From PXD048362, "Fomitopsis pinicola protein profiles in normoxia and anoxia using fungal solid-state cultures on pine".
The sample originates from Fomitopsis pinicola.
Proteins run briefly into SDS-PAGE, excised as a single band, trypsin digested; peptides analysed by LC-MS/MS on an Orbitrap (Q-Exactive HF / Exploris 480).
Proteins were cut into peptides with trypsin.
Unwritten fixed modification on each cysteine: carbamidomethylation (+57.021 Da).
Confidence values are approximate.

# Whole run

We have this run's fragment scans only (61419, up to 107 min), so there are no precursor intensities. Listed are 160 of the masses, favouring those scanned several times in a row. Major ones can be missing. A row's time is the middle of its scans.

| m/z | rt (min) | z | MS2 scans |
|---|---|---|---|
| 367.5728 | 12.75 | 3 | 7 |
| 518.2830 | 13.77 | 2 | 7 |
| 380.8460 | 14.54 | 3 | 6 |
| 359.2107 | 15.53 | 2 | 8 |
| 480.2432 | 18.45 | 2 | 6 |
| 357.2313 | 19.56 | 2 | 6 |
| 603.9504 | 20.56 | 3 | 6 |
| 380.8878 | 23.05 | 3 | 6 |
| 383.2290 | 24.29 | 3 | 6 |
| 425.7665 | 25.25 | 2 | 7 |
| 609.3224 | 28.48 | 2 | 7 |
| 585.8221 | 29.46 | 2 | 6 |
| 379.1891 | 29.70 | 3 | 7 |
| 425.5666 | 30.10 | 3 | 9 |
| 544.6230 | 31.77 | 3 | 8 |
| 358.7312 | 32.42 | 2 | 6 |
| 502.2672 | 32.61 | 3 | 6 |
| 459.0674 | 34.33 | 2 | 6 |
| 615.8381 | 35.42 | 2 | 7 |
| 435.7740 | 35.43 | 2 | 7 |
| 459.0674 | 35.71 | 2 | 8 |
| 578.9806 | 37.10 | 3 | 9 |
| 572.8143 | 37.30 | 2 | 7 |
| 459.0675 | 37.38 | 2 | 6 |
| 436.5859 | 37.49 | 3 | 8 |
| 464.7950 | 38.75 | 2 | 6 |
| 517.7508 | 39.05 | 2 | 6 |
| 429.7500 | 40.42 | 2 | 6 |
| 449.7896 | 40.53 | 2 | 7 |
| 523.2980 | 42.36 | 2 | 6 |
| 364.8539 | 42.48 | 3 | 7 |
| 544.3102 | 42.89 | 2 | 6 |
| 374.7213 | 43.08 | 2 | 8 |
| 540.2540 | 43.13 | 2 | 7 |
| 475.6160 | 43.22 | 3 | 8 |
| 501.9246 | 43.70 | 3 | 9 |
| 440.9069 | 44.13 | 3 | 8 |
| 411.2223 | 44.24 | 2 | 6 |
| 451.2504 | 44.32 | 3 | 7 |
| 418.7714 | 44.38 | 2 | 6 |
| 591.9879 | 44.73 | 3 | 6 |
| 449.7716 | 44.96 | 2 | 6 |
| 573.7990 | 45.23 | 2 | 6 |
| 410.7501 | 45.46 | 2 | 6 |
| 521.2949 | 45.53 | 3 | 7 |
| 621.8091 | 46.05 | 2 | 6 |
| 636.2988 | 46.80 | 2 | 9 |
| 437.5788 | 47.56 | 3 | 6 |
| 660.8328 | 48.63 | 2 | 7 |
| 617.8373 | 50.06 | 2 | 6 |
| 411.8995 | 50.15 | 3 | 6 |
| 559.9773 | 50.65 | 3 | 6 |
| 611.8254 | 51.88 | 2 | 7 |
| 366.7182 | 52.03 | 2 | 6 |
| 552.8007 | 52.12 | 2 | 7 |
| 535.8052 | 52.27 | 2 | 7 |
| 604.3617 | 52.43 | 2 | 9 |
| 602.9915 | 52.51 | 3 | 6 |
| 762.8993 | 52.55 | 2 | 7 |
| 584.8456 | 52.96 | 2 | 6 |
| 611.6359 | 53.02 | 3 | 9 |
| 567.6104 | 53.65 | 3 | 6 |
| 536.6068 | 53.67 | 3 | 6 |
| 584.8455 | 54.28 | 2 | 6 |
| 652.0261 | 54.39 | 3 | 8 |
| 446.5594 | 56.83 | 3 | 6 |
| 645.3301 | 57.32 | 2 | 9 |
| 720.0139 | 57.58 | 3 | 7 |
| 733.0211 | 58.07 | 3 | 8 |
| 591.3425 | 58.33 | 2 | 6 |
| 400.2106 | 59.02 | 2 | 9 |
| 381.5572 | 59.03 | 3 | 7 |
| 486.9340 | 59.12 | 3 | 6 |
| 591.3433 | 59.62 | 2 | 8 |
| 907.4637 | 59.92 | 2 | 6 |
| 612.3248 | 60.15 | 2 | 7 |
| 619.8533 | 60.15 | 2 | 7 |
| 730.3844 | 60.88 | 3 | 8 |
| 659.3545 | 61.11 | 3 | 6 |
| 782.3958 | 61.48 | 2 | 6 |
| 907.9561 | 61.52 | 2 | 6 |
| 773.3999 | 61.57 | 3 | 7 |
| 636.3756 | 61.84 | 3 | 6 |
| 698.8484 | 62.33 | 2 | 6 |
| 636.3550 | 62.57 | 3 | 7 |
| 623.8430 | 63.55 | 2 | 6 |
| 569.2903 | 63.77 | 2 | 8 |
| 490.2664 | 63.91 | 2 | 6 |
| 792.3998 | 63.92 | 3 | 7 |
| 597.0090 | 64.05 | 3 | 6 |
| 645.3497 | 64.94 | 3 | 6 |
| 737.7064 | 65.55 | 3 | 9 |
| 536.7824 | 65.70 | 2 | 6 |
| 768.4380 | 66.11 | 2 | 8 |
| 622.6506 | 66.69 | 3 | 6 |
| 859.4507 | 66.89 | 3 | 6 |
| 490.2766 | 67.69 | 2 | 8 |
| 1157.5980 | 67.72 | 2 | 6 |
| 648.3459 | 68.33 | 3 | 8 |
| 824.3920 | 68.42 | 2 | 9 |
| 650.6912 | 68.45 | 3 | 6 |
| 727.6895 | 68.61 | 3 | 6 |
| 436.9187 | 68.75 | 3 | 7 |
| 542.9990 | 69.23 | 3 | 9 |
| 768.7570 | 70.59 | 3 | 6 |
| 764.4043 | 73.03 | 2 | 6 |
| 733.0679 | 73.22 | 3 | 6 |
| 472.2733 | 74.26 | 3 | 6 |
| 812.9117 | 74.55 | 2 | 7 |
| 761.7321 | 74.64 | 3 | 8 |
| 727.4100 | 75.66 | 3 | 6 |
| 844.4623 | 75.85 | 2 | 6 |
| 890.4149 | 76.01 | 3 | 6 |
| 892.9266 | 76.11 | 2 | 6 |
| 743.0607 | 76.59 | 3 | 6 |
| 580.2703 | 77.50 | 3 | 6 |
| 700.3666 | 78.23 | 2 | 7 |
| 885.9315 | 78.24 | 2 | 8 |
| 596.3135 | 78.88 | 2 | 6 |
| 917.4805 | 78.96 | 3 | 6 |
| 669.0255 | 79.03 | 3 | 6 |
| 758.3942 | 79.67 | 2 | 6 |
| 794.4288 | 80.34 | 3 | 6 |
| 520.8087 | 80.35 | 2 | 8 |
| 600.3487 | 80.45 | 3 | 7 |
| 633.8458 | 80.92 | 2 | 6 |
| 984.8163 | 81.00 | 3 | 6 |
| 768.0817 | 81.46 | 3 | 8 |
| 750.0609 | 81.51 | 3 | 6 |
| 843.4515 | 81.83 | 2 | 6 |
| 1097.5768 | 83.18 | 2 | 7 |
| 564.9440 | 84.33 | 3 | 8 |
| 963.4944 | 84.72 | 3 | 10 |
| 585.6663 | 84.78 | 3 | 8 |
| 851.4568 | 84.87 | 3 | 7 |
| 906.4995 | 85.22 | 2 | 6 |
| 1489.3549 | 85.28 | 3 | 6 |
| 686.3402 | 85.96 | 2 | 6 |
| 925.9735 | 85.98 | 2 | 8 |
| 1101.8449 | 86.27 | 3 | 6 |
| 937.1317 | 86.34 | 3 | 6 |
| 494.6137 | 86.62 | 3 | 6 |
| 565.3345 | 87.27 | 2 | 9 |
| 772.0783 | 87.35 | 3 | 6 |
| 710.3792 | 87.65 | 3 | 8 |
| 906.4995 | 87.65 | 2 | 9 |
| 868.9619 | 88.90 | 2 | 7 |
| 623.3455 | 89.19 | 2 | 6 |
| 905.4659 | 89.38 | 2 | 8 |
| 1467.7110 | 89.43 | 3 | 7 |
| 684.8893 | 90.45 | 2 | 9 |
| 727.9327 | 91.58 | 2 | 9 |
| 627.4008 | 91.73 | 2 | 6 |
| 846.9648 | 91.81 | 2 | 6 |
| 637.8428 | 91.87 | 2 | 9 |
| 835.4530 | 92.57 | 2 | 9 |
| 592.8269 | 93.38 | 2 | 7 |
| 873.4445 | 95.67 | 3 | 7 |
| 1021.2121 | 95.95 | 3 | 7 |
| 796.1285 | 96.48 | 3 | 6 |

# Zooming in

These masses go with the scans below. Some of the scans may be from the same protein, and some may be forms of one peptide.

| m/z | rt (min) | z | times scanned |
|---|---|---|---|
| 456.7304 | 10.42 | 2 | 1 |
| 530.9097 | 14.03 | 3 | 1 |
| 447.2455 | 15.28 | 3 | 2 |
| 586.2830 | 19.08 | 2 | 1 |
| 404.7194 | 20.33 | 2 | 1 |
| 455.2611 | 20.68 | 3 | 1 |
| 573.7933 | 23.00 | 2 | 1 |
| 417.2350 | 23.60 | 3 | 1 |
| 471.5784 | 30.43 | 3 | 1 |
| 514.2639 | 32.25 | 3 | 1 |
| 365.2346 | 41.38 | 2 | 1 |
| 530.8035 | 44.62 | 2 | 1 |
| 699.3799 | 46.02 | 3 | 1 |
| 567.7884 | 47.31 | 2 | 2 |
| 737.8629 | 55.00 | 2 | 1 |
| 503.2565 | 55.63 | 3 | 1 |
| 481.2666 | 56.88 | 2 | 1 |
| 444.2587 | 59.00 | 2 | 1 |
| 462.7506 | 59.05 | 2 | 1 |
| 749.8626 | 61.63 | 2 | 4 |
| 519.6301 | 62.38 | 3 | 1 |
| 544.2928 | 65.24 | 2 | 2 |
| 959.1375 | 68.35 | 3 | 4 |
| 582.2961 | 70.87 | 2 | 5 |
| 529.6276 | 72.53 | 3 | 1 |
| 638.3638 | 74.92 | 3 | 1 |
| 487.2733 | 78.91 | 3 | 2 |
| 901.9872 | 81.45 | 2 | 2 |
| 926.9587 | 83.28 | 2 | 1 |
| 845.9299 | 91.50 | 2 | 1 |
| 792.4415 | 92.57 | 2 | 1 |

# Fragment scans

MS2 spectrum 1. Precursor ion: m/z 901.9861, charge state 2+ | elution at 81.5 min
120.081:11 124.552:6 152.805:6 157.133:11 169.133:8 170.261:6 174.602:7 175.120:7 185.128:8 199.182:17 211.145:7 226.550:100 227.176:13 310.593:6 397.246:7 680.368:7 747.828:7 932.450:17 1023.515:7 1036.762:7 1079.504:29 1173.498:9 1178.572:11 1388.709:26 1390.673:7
Matches:
1) ILTSPLVFGDEIGSQAR (0.90)
From: non-specific serine/threonine protein kinase (FOMPIDRAFT_158970, S8G4B8, Fomitopsis schrenkii)
Ions assigned:
  1079.504 y10
  1388.709 y13
  932.450 y9
  199.182 a2
  227.176 b2
  1178.572 y11
  120.081 imm F
  175.120 y1
  397.246 b4-H2O

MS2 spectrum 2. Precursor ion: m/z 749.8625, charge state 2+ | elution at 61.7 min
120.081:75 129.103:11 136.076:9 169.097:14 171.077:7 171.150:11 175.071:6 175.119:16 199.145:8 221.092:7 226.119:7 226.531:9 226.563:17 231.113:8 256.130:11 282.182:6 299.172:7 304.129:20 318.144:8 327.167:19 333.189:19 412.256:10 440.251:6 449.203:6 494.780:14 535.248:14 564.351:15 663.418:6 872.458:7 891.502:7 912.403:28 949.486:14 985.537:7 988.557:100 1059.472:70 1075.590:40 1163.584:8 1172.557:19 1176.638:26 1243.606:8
Matches:
1) TGPAIFYVDSDGTR (0.99)
From: Proteasome subunit beta (FOMPIDRAFT_1025230, S8FEG6, Fomitopsis schrenkii)
Ions assigned:
  120.081 imm F
  1059.472 y9
  912.403 y8
  1172.557 y10
  327.167 b4
  333.189 y3
  175.119 y1
  535.248 y5
  169.097 int PA
  256.130 b3
  412.256 a5
  136.076 imm Y
  1243.606 y11
  226.119 int GPA
  299.172 a4
  282.182 int PAI
  440.251 b5
Probable co-eluting peptide: SSFTSPNNVYILR (2+, m/z 749.39): b2 175.071, y4 564.351, y5 663.418, y7 891.502, y8 988.557, y9 1075.590, y10 1176.638

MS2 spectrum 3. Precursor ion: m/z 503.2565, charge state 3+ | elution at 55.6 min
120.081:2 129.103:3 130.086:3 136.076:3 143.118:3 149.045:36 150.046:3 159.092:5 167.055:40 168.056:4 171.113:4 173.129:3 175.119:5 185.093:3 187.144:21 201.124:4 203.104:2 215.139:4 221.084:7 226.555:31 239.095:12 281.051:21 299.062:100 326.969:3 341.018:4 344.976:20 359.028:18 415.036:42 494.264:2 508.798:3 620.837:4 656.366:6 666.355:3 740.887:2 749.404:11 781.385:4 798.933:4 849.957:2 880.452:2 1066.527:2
Matches:
1) LGAEAWVDFRESK (0.90)
From: alcohol dehydrogenase (FOMPIDRAFT_1023704, S8FQI9, Fomitopsis schrenkii)
Ions assigned:
  159.092 imm W
  781.385 y6
  171.113 b2
  143.118 a2
  130.086 y1-NH3
  129.103 y1-H2O
  666.355 y5
  120.081 imm F
  1066.527 y8
  880.452 y7

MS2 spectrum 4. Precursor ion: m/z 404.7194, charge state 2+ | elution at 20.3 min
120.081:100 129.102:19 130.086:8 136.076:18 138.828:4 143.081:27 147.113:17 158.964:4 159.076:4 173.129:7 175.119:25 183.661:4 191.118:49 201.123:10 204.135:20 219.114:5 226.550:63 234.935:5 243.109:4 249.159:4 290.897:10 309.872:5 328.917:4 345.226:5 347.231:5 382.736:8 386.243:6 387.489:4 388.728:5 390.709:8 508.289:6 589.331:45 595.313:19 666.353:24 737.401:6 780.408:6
Matches:
1) AAASYGLR (0.99)
From: Haloacid dehalogenase (FOMPIDRAFT_143527, S8DTB1, Fomitopsis schrenkii)
Ions assigned:
  143.081 b2
  175.119 y1
  666.353 y6
  595.313 y5
  136.076 imm Y
  737.401 y7
  508.289 y4
  345.226 y3

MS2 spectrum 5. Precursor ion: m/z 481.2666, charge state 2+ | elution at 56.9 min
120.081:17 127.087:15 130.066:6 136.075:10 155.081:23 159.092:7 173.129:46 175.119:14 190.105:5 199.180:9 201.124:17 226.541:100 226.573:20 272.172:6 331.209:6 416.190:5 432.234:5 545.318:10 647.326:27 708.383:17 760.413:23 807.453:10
Matches:
1) GPVYLWAR (0.99)
From: Uncharacterized protein (FOMPIDRAFT_130646, S8DWJ8, Fomitopsis schrenkii)
Ions assigned:
  155.081 b2
  708.383 y5
  127.087 a2
  175.119 y1
  136.075 imm Y
  545.318 y4
  807.453 y6
  159.092 imm W
  432.234 y3

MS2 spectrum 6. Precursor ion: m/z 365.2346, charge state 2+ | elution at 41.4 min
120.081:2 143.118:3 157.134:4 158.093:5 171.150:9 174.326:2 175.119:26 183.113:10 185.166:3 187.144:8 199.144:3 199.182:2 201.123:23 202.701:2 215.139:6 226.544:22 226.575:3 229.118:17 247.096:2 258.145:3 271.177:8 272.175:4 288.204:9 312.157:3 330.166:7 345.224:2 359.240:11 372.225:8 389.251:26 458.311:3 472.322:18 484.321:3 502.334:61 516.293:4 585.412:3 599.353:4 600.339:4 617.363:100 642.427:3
Matches:
1) SGLLAIR (0.95)
From: non-specific serine/threonine protein kinase (FOMPIDRAFT_158970, S8G4B8, Fomitopsis schrenkii)
Ions assigned:
  175.119 y1
  472.322 y4
  359.240 y3
  288.204 y2
  271.177 y2-NH3
  158.093 y1-NH3
  258.145 b3
  642.427 y6
  585.412 y5

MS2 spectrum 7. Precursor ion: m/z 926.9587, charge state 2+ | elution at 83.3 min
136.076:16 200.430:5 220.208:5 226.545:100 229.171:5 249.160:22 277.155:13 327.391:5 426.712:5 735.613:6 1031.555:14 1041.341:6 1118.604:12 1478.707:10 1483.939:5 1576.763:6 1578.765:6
Matches:
1) YLVDDESGQLMSQLVR (0.60)
From: 5'-Nucleotidase C-terminal domain-containing protein (FOMPIDRAFT_1044341, S8ESG0, Fomitopsis schrenkii), if the peptide is right
Ions assigned:
  249.160 a2
  136.076 imm Y
  1031.555 y9
  277.155 b2
  1118.604 y10
  1576.763 y14

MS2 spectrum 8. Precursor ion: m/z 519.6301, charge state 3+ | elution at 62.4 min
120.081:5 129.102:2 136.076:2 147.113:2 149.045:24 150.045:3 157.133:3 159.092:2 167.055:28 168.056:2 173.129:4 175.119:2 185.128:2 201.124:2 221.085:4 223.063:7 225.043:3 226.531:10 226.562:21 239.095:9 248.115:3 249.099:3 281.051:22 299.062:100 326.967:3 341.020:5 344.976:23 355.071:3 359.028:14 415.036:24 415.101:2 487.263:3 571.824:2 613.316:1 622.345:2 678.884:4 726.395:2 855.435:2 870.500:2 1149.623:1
Matches:
1) SILTGLLTRDPSQR (0.90)
From: non-specific serine/threonine protein kinase (FOMPIDRAFT_158970, S8G4B8, Fomitopsis schrenkii)
Ions assigned:
  173.129 a2
  678.884 y12++
  487.263 y4
  175.119 y1
  622.345 y11++
  201.124 b2
  571.824 y10++

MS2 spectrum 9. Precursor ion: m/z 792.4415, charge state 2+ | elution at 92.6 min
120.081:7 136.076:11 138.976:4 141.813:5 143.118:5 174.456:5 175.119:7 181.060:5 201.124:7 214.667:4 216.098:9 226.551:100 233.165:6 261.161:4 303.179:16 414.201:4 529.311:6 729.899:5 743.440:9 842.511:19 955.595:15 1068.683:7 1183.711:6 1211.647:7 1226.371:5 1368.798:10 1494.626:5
Matches:
1) SQGQDLIVVLLDQR (0.99)
From: Alpha/beta-hydrolase (FOMPIDRAFT_1135699, S8EVL3, Fomitopsis schrenkii)
Ions assigned:
  842.511 y7
  303.179 y2
  955.595 y8
  1368.798 y12
  743.440 y6
  216.098 b2
  175.119 y1
  1068.683 y9
  1183.711 y10
  414.201 int GQDL

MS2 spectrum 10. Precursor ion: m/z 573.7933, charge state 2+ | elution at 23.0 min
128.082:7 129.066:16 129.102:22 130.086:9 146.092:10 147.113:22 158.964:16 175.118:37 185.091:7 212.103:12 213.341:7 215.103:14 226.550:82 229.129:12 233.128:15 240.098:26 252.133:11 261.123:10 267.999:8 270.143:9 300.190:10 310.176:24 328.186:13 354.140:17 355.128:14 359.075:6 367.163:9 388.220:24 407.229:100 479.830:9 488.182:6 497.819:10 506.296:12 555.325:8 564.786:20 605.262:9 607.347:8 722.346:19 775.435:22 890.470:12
Matches:
1) QQDPATVPYK (0.99)
From: Alpha/beta-hydrolase (FOMPIDRAFT_1135699, S8EVL3, Fomitopsis schrenkii)
Ions assigned:
  407.229 y3
  240.098 b2-NH3
  388.220 y7++
  310.176 y2
  129.102 y1-H2O
  775.435 y7
  147.113 y1
  564.786 parent-H2O++
  722.346 b7-H2O
  354.140 b3-H2O
  233.128 int PY-CO
  355.128 b3-NH3
  506.296 y4
  229.129 a2
  890.470 y8
  252.133 int PAT-H2O
  261.123 int PY
  270.143 int PAT
  130.086 y1-NH3
  607.347 y5

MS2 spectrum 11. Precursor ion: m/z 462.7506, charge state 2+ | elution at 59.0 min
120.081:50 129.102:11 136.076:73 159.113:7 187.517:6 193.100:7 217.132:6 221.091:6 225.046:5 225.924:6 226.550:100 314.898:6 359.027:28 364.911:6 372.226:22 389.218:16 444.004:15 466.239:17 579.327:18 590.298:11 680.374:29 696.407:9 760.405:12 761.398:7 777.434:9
Matches:
1) FPTISGFR (0.99)
From: 5'-Nucleotidase C-terminal domain-containing protein (FOMPIDRAFT_1044341, S8ESG0, Fomitopsis schrenkii)
Ions assigned:
  120.081 imm F
  680.374 y6
  579.327 y5
  466.239 y4
  389.218 y7++
  760.405 y7-NH3
  777.434 y7
  217.132 a2

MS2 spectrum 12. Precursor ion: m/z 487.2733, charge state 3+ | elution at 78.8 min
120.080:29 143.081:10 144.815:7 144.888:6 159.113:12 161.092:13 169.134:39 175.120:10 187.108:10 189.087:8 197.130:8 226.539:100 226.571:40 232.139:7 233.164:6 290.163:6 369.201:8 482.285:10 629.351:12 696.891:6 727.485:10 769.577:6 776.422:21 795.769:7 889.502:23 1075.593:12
Matches:
1) STPVSVLFFLHGR (0.99)
From: Alpha/beta-hydrolase (FOMPIDRAFT_1135699, S8EVL3, Fomitopsis schrenkii)
Ions assigned:
  120.080 imm F
  889.502 y7
  776.422 y6
  161.092 a2
  629.351 y5
  1075.593 y9
  482.285 y4
  175.120 y1
  189.087 b2
  369.201 y3
  232.139 y2

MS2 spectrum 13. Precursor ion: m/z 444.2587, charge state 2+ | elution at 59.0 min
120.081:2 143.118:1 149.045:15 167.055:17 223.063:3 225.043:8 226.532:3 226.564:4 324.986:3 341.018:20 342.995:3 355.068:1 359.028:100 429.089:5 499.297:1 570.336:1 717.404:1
Matches:
1) GLFAGLGPR (0.90)
From: Mitochondrial carrier (DAEQUDRAFT_661321, A0A165TT51, Daedalea quercina)
Ions assigned:
  120.081 imm F
  717.404 y7
  570.336 y6
  143.118 a2
  499.297 y5

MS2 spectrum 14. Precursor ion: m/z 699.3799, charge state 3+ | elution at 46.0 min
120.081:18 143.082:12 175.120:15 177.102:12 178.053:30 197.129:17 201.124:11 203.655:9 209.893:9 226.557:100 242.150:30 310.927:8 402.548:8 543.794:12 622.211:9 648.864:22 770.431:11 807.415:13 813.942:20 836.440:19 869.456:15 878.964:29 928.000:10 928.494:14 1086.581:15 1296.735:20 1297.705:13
Matches:
1) AAVVESATAPLHIVDNHPVR (0.90)
From: alcohol dehydrogenase (FOMPIDRAFT_1023704, S8FQI9, Fomitopsis schrenkii)
Ions assigned:
  242.150 b3
  648.864 y11++
  1296.735 y11
  813.942 y15++
  836.440 y7
  197.129 int PV
  175.120 y1
  1086.581 y9
  869.456 y16-H2O++
  928.494 y17++ isotope
  543.794 y9++
  143.082 b2
  770.431 y14++
  928.000 y17++

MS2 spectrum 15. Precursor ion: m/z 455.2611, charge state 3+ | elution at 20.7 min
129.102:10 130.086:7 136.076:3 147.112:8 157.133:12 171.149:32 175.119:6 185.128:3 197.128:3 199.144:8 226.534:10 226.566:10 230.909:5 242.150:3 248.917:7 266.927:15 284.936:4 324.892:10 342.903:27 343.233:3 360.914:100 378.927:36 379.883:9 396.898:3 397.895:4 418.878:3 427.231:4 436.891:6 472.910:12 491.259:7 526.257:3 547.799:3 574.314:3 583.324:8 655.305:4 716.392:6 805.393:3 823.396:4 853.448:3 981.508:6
Matches:
1) VVAIGAHTQGSPVK (0.99)
From: alcohol dehydrogenase (FOMPIDRAFT_1023704, S8FQI9, Fomitopsis schrenkii)
Ions assigned:
  171.149 a2
  129.102 y1-H2O
  199.144 b2
  583.324 y12++
  147.112 y1
  491.259 y10++
  130.086 y1-NH3
  981.508 y10
  716.392 y7
  427.231 y8++
  242.150 int AIG
  547.799 y11++
  343.233 y3
  574.314 y12-H2O++
  853.448 y8

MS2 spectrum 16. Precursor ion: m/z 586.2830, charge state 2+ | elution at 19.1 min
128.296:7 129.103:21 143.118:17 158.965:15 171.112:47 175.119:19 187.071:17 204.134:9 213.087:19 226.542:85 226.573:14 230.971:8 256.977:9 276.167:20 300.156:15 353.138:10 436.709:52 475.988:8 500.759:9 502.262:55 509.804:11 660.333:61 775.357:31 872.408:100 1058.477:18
Matches:
1) LGEPDSAPETR (0.99)
From: Haloacid dehalogenase (FOMPIDRAFT_143527, S8DTB1, Fomitopsis schrenkii)
Ions assigned:
  872.408 y8
  660.333 y6
  502.262 y4
  436.709 y8++
  171.112 b2
  775.357 y7
  276.167 y2
  175.119 y1
  213.087 int PD
  1058.477 y10
  143.118 a2
  187.071 int GE
  300.156 b3

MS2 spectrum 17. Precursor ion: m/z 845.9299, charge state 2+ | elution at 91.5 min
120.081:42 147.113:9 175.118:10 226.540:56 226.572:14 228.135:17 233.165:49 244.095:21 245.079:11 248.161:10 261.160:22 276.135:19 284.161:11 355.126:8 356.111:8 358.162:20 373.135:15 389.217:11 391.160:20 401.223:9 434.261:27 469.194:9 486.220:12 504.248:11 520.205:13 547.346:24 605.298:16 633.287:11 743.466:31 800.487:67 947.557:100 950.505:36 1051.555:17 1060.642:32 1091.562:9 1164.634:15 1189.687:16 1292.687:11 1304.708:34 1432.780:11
Matches:
1) VQETAAANWFADVLR (0.60)
2) QDEFLMKAKAHSER as its M+1 isotope (0.15)
Different peptides fit this precursor.
From: 5'-Nucleotidase C-terminal domain-containing protein (FOMPIDRAFT_1044341, S8ESG0, Fomitopsis schrenkii), if the peptide is right
Ions assigned, assuming the first:
  120.081 imm F
  228.135 b2
  175.118 y1
  1091.562 y9

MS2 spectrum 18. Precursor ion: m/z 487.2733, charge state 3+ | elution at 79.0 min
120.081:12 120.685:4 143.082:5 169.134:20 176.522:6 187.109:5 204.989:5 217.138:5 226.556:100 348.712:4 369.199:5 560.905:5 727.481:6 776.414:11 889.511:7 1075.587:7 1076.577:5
The same precursor as scan 12 and at about the same time. Shared peaks include scan 12's y3, y6, y7 and y9.
Matches:
1) STPVSVLFFLHGR (0.90)
From: Alpha/beta-hydrolase (FOMPIDRAFT_1135699, S8EVL3, Fomitopsis schrenkii)
Ions assigned:
  120.081 imm F
  776.414 y6
  1075.587 y9
  889.511 y7
  369.199 y3

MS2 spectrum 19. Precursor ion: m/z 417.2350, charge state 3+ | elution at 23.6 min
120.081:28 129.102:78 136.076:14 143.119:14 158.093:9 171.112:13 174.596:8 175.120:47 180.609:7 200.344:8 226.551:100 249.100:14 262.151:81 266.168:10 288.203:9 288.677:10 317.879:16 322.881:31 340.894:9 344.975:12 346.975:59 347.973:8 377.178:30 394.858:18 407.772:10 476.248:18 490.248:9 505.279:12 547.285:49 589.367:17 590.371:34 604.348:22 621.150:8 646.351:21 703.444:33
Matches:
1) YKGGVVVAVDSR (0.99)
From: Proteasome subunit beta (FOMPIDRAFT_1025230, S8FEG6, Fomitopsis schrenkii)
Ions assigned:
  262.151 y2
  547.285 y5
  175.120 y1
  377.178 y3
  604.348 b6
  646.351 y6
  476.248 y4
  136.076 imm Y
  505.279 b5
  158.093 y1-NH3

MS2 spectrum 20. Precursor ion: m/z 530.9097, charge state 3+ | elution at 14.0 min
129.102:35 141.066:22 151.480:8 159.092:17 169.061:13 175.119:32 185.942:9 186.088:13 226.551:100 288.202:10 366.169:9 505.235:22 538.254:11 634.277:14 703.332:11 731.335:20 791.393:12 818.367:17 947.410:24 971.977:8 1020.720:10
Matches:
1) ANSGWKESPESNER (0.99)
From: Alpha/beta-hydrolase (FOMPIDRAFT_1135699, S8EVL3, Fomitopsis schrenkii)
Ions assigned:
  175.119 y1
  947.410 y8
  505.235 y4
  731.335 y6
  159.092 imm W
  818.367 y7
  634.277 y5
  169.061 b2-NH3
  186.088 b2
  703.332 y12++
  538.254 y9++
  366.169 y6++

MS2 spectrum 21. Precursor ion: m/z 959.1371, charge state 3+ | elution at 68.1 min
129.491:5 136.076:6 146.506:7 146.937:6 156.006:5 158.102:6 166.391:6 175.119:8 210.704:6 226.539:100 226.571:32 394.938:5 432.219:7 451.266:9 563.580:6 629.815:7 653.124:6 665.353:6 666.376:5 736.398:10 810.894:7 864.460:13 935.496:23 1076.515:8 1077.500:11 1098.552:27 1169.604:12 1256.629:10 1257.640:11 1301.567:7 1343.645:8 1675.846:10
Matches:
1) AATDGQGPHAAVVTAANSSAYAQAVDYLR (0.90)
From: alcohol dehydrogenase (FOMPIDRAFT_1023704, S8FQI9, Fomitopsis schrenkii)
Ions assigned:
  1098.552 y9
  935.496 y8
  864.460 y7
  1169.604 y10
  1257.640 y11 isotope
  736.398 y6
  1256.629 y11
  451.266 y3
  175.119 y1
  1076.515 b12
  1343.645 y12
  629.815 b14-H2O++
  136.076 imm Y

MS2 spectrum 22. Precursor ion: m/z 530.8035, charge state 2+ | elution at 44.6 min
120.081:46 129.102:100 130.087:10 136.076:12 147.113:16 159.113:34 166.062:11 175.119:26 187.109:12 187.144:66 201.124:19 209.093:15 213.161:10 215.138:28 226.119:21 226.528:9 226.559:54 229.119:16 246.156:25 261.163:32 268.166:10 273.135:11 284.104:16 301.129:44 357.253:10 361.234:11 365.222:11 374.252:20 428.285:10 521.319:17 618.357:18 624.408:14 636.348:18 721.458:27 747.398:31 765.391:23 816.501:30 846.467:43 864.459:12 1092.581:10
Matches:
1) TIVEALSTAR (0.99)
From: Uncharacterized protein (FOMPIDRAFT_130646, S8DWJ8, Fomitopsis schrenkii)
Ions assigned:
  187.144 a2
  846.467 y8
  747.398 y7
  215.138 b2
  175.119 y1
  246.156 y2
  618.357 y6

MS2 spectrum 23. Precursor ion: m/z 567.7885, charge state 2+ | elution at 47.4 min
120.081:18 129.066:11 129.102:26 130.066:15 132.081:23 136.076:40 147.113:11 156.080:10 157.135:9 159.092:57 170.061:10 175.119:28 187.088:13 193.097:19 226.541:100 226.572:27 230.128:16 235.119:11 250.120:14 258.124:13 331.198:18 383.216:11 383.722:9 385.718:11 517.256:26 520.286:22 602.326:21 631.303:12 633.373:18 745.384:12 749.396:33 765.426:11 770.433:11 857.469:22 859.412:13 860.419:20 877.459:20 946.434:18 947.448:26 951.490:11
Matches:
1) AWQFATSAPR (0.90)
From: Uncharacterized protein (FOMPIDRAFT_130646, S8DWJ8, Fomitopsis schrenkii)
Ions assigned:
  159.092 imm W
  749.396 y7
  175.119 y1
  602.326 y6
  877.459 y8
  120.081 imm F
  230.128 a2
  258.124 b2

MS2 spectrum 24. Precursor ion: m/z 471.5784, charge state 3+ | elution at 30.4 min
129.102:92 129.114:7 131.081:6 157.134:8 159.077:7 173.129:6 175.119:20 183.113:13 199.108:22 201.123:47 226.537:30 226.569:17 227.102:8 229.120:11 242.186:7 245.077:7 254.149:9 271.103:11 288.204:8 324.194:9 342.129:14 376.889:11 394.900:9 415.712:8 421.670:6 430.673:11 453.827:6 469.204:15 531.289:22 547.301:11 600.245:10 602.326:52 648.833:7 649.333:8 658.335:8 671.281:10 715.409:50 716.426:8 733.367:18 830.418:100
Matches:
1) PEDLKPGECLVR (0.99)
From: alcohol dehydrogenase (FOMPIDRAFT_1023704, S8FQI9, Fomitopsis schrenkii)
Ions assigned:
  830.418 y7
  199.108 a2
  175.119 y1
  733.367 y6
  342.129 b3
  547.301 y4
  658.335 y11++
  649.333 y11-H2O++
  227.102 b2
  415.712 y7++
  129.114 imm R

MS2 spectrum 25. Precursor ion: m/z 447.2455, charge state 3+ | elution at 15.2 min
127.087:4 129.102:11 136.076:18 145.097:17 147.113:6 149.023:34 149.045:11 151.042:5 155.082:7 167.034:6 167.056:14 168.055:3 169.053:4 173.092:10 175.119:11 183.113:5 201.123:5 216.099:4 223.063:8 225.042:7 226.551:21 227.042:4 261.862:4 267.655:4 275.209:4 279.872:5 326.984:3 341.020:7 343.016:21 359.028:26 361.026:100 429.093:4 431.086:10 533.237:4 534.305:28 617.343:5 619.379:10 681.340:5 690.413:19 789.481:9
Matches:
1) ATAGSYVASGTVKK (0.90)
From: Proteasome subunit beta (FOMPIDRAFT_1025230, S8FEG6, Fomitopsis schrenkii)
Ions assigned:
  690.413 y7
  136.076 imm Y
  145.097 a2
  129.102 y1-H2O
  173.092 b2
  619.379 y6
  789.481 y8
  155.082 b2-H2O
  147.113 y1
  275.209 y2
  216.099 int AGS
  533.237 b6-H2O

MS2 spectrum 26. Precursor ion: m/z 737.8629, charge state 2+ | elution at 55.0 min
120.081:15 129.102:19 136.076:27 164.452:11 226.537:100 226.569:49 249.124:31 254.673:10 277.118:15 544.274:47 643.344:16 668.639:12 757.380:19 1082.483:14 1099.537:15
Matches:
1) EFVDNLNVGPDGAK (0.90)
From: Alpha/beta-hydrolase (FOMPIDRAFT_1135699, S8EVL3, Fomitopsis schrenkii)
Ions assigned:
  544.274 y6
  249.124 a2
  757.380 y8
  129.102 y1-H2O
  643.344 y7
  1099.537 y11
  120.081 imm F
  277.118 b2

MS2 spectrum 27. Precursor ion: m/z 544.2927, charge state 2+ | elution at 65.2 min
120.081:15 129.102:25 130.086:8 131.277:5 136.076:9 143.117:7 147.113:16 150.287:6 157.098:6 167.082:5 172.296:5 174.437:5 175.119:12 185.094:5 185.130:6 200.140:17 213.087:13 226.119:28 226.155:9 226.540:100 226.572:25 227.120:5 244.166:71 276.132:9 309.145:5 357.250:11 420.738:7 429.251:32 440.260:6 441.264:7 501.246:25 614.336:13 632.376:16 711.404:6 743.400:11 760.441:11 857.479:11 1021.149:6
Matches:
1) [Acetyl]-TSPQFQIPK (0.99)
From: alcohol dehydrogenase (FOMPIDRAFT_1023704, S8FQI9, Fomitopsis schrenkii)
Ions assigned:
  244.166 y2
  429.251 y7++
  501.246 int PQFQ
  129.102 y1-H2O
  632.376 y5
  147.113 y1
  120.081 imm F
  213.087 b2-H2O
  760.441 y6
  857.479 y7
  743.400 y6-NH3
  357.250 y3
  226.155 y2-H2O
  130.086 y1-NH3
  420.738 y7-NH3++

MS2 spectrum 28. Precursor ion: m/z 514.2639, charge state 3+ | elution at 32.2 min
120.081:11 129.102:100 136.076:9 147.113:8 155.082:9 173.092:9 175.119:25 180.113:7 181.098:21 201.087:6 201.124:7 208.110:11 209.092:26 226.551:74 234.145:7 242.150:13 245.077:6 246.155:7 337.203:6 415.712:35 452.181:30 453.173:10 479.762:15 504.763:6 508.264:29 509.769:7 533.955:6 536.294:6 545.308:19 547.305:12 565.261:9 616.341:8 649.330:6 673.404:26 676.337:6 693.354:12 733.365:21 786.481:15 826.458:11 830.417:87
Relative to scan 24, the neutral mass is about 128.06 Da heavier. Recurring here: scan 24's y1, y4, y6, y7 and y7++.
Matches:
1) QPEDLKPGECLVR (0.99)
From: alcohol dehydrogenase (FOMPIDRAFT_1023704, S8FQI9, Fomitopsis schrenkii)
Ions assigned:
  830.417 y7
  415.712 y7++
  452.181 b4-H2O
  508.264 parent-H2O+++
  209.092 b2-NH3
  175.119 y1
  733.365 y6
  479.762 y8++
  547.305 y4
  693.354 b6-H2O
  208.110 b2-H2O
  155.082 int PG
  565.261 b5-H2O
  245.077 int ED
  536.294 y9++
  676.337 y5
  649.330 y11-H2O++

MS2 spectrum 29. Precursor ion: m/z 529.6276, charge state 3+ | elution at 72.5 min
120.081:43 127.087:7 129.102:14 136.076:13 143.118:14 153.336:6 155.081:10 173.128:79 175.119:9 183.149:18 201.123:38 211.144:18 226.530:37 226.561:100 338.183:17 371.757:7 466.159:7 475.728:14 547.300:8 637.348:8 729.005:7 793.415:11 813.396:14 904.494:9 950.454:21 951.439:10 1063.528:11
Matches:
1) TVLPIIHFNDVYR (0.99)
From: 5'-Nucleotidase C-terminal domain-containing protein (FOMPIDRAFT_1044341, S8ESG0, Fomitopsis schrenkii)
Ions assigned:
  173.128 a2
  120.081 imm F
  201.123 b2
  950.454 y7
  183.149 int LP-CO
  211.144 int LP
  338.183 y2
  813.396 y6
  475.728 y7++
  136.076 imm Y
  1063.528 y8
  175.119 y1
  637.348 y10++

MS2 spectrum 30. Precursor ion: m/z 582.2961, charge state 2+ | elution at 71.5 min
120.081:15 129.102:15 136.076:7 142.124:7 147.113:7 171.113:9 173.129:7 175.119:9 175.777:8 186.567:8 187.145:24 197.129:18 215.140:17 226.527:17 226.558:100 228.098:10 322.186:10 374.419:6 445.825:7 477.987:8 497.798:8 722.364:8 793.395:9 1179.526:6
Compared with scan 3, this peptide measures about 344.17 Da lighter. Shared peaks include scan 3's b2. Shifted by that mass: that scan's y5 to 322.186 (y2 here), y8 to 722.364 (y5 here).
Matches:
1) LGAEAWVDFR (0.99)
From: alcohol dehydrogenase (FOMPIDRAFT_1023704, S8FQI9, Fomitopsis schrenkii)
Ions assigned:
  120.081 imm F
  322.186 y2
  171.113 b2
  175.119 y1
  793.395 y6
  722.364 y5

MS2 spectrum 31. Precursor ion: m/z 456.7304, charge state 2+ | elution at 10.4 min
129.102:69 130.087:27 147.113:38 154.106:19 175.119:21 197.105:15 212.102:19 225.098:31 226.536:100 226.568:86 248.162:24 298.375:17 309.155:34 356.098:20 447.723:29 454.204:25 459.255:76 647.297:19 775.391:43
Matches:
1) HSTQPNTK (0.99)
From: 5'-Nucleotidase C-terminal domain-containing protein (FOMPIDRAFT_1044341, S8ESG0, Fomitopsis schrenkii)
Ions assigned:
  459.255 y4
  129.102 y1-H2O
  775.391 y7
  147.113 y1
  225.098 b2
  447.723 parent-H2O++
  130.087 y1-NH3
  454.204 b4
  248.162 y2
  647.297 b6-H2O
  212.102 int PN
  197.105 a2

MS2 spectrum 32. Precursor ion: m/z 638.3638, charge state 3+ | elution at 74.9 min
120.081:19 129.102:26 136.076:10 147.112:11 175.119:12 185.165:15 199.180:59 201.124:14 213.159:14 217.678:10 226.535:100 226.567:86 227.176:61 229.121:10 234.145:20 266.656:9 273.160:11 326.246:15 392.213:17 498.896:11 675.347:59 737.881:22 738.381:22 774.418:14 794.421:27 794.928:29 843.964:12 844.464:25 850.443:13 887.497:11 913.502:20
Matches:
1) ILVLSGAEDKLVPWSASK (0.99)
From: Alpha/beta-hydrolase (FOMPIDRAFT_1135699, S8EVL3, Fomitopsis schrenkii)
Ions assigned:
  227.176 b2
  199.180 a2
  675.347 y6
  794.928 y15++ isotope
  794.421 y15++
  129.102 y1-H2O
  738.381 y14++ isotope
  737.881 y14++
  234.145 y2
  392.213 y4
  185.165 int LV-CO
  326.246 b3
  774.418 y7
  213.159 int LV
  201.124 int LS
  843.964 y16++
  887.497 y8
  147.112 y1

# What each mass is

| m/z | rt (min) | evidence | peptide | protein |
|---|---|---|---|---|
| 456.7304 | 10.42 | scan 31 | HSTQPNTK | 5'-Nucleotidase C-terminal domain-containing protein (S8ESG0) |
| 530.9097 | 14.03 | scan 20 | ANSGWKESPESNER | Alpha/beta-hydrolase (S8EVL3) |
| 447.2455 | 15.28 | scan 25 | ATAGSYVASGTVKK | Proteasome subunit beta (S8FEG6) |
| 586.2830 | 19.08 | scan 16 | LGEPDSAPETR | Haloacid dehalogenase (S8DTB1) |
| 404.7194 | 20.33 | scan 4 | AAASYGLR | Haloacid dehalogenase (S8DTB1) |
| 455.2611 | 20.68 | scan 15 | VVAIGAHTQGSPVK | alcohol dehydrogenase (S8FQI9) |
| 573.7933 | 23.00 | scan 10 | QQDPATVPYK | Alpha/beta-hydrolase (S8EVL3) |
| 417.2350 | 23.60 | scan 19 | YKGGVVVAVDSR | Proteasome subunit beta (S8FEG6) |
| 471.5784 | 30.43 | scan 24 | PEDLKPGECLVR | alcohol dehydrogenase (S8FQI9) |
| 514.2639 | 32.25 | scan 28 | QPEDLKPGECLVR | alcohol dehydrogenase (S8FQI9) |
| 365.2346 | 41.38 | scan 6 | SGLLAIR | non-specific serine/threonine protein kinase (S8G4B8) |
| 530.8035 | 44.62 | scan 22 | TIVEALSTAR | Uncharacterized protein (S8DWJ8) |
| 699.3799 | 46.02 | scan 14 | AAVVESATAPLHIVDNHPVR | alcohol dehydrogenase (S8FQI9) |
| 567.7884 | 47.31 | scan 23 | AWQFATSAPR | Uncharacterized protein (S8DWJ8) |
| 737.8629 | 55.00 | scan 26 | EFVDNLNVGPDGAK | Alpha/beta-hydrolase (S8EVL3) |
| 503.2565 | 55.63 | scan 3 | LGAEAWVDFRESK | alcohol dehydrogenase (S8FQI9) |
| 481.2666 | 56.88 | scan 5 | GPVYLWAR | Uncharacterized protein (S8DWJ8) |
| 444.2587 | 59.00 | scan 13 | GLFAGLGPR | Mitochondrial carrier (A0A165TT51) |
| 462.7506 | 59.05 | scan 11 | FPTISGFR | 5'-Nucleotidase C-terminal domain-containing protein (S8ESG0) |
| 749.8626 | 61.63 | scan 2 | TGPAIFYVDSDGTR | Proteasome subunit beta (S8FEG6) |
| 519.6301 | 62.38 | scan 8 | SILTGLLTRDPSQR | non-specific serine/threonine protein kinase (S8G4B8) |
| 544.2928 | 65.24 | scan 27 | [Acetyl]-TSPQFQIPK | alcohol dehydrogenase (S8FQI9) |
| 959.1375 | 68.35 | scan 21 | AATDGQGPHAAVVTAANSSAYAQAVDYLR | alcohol dehydrogenase (S8FQI9) |
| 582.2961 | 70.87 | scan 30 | LGAEAWVDFR | alcohol dehydrogenase (S8FQI9) |
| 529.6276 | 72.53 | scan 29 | TVLPIIHFNDVYR | 5'-Nucleotidase C-terminal domain-containing protein (S8ESG0) |
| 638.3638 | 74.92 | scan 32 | ILVLSGAEDKLVPWSASK | Alpha/beta-hydrolase (S8EVL3) |
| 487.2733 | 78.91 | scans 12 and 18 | STPVSVLFFLHGR | Alpha/beta-hydrolase (S8EVL3) |
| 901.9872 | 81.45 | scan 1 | ILTSPLVFGDEIGSQAR | non-specific serine/threonine protein kinase (S8G4B8) |
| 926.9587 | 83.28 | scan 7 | YLVDDESGQLMSQLVR (uncertain) | 5'-Nucleotidase C-terminal domain-containing protein (S8ESG0), if the peptide is right |
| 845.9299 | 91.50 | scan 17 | VQETAAANWFADVLR (uncertain) | 5'-Nucleotidase C-terminal domain-containing protein (S8ESG0), if the peptide is right |
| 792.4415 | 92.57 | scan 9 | SQGQDLIVVLLDQR | Alpha/beta-hydrolase (S8EVL3) |

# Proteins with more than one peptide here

- Scans 1, 6 and 8: 3 peptides of non-specific serine/threonine protein kinase (FOMPIDRAFT_158970, S8G4B8, Fomitopsis schrenkii). These scans cover residues 42-48 and 435-465 of its 553 residues.
- Scans 2, 19 and 25: 3 peptides of Proteasome subunit beta (FOMPIDRAFT_1025230, S8FEG6, Fomitopsis schrenkii). These scans cover residues 90-115 and 189-202 of its 304 residues.
- Scans 3, 14, 15, 21, 24, 27, 28 and 30: 8 peptides of alcohol dehydrogenase (FOMPIDRAFT_1023704, S8FQI9, Fomitopsis schrenkii). These scans cover residues 2-10, 14-46, 82-95, 225-237 and 245-273 of its 360 residues.
- Scans 4 and 16: 2 peptides of Haloacid dehalogenase (FOMPIDRAFT_143527, S8DTB1, Fomitopsis schrenkii). These scans cover residues 199-206 and 213-223 of its 257 residues.
- Scans 5, 22 and 23: 3 peptides of Uncharacterized protein (FOMPIDRAFT_130646, S8DWJ8, Fomitopsis schrenkii). These scans cover residues 157-174 and 211-220 of its 591 residues.
- Scans 9, 10, 12, 18, 20, 26 and 32: 6 peptides of Alpha/beta-hydrolase (FOMPIDRAFT_1135699, S8EVL3, Fomitopsis schrenkii). These scans cover residues 29-41, 68-81, 92-105, 207-216 and 229-260 of its 291 residues.
- Scans 11, 29 and 31: 3 peptides of 5'-Nucleotidase C-terminal domain-containing protein (FOMPIDRAFT_1044341, S8ESG0, Fomitopsis schrenkii). These scans cover residues 2-14, 309-316 and 447-454 of its 728 residues. Scans 7 and 17 may belong here too.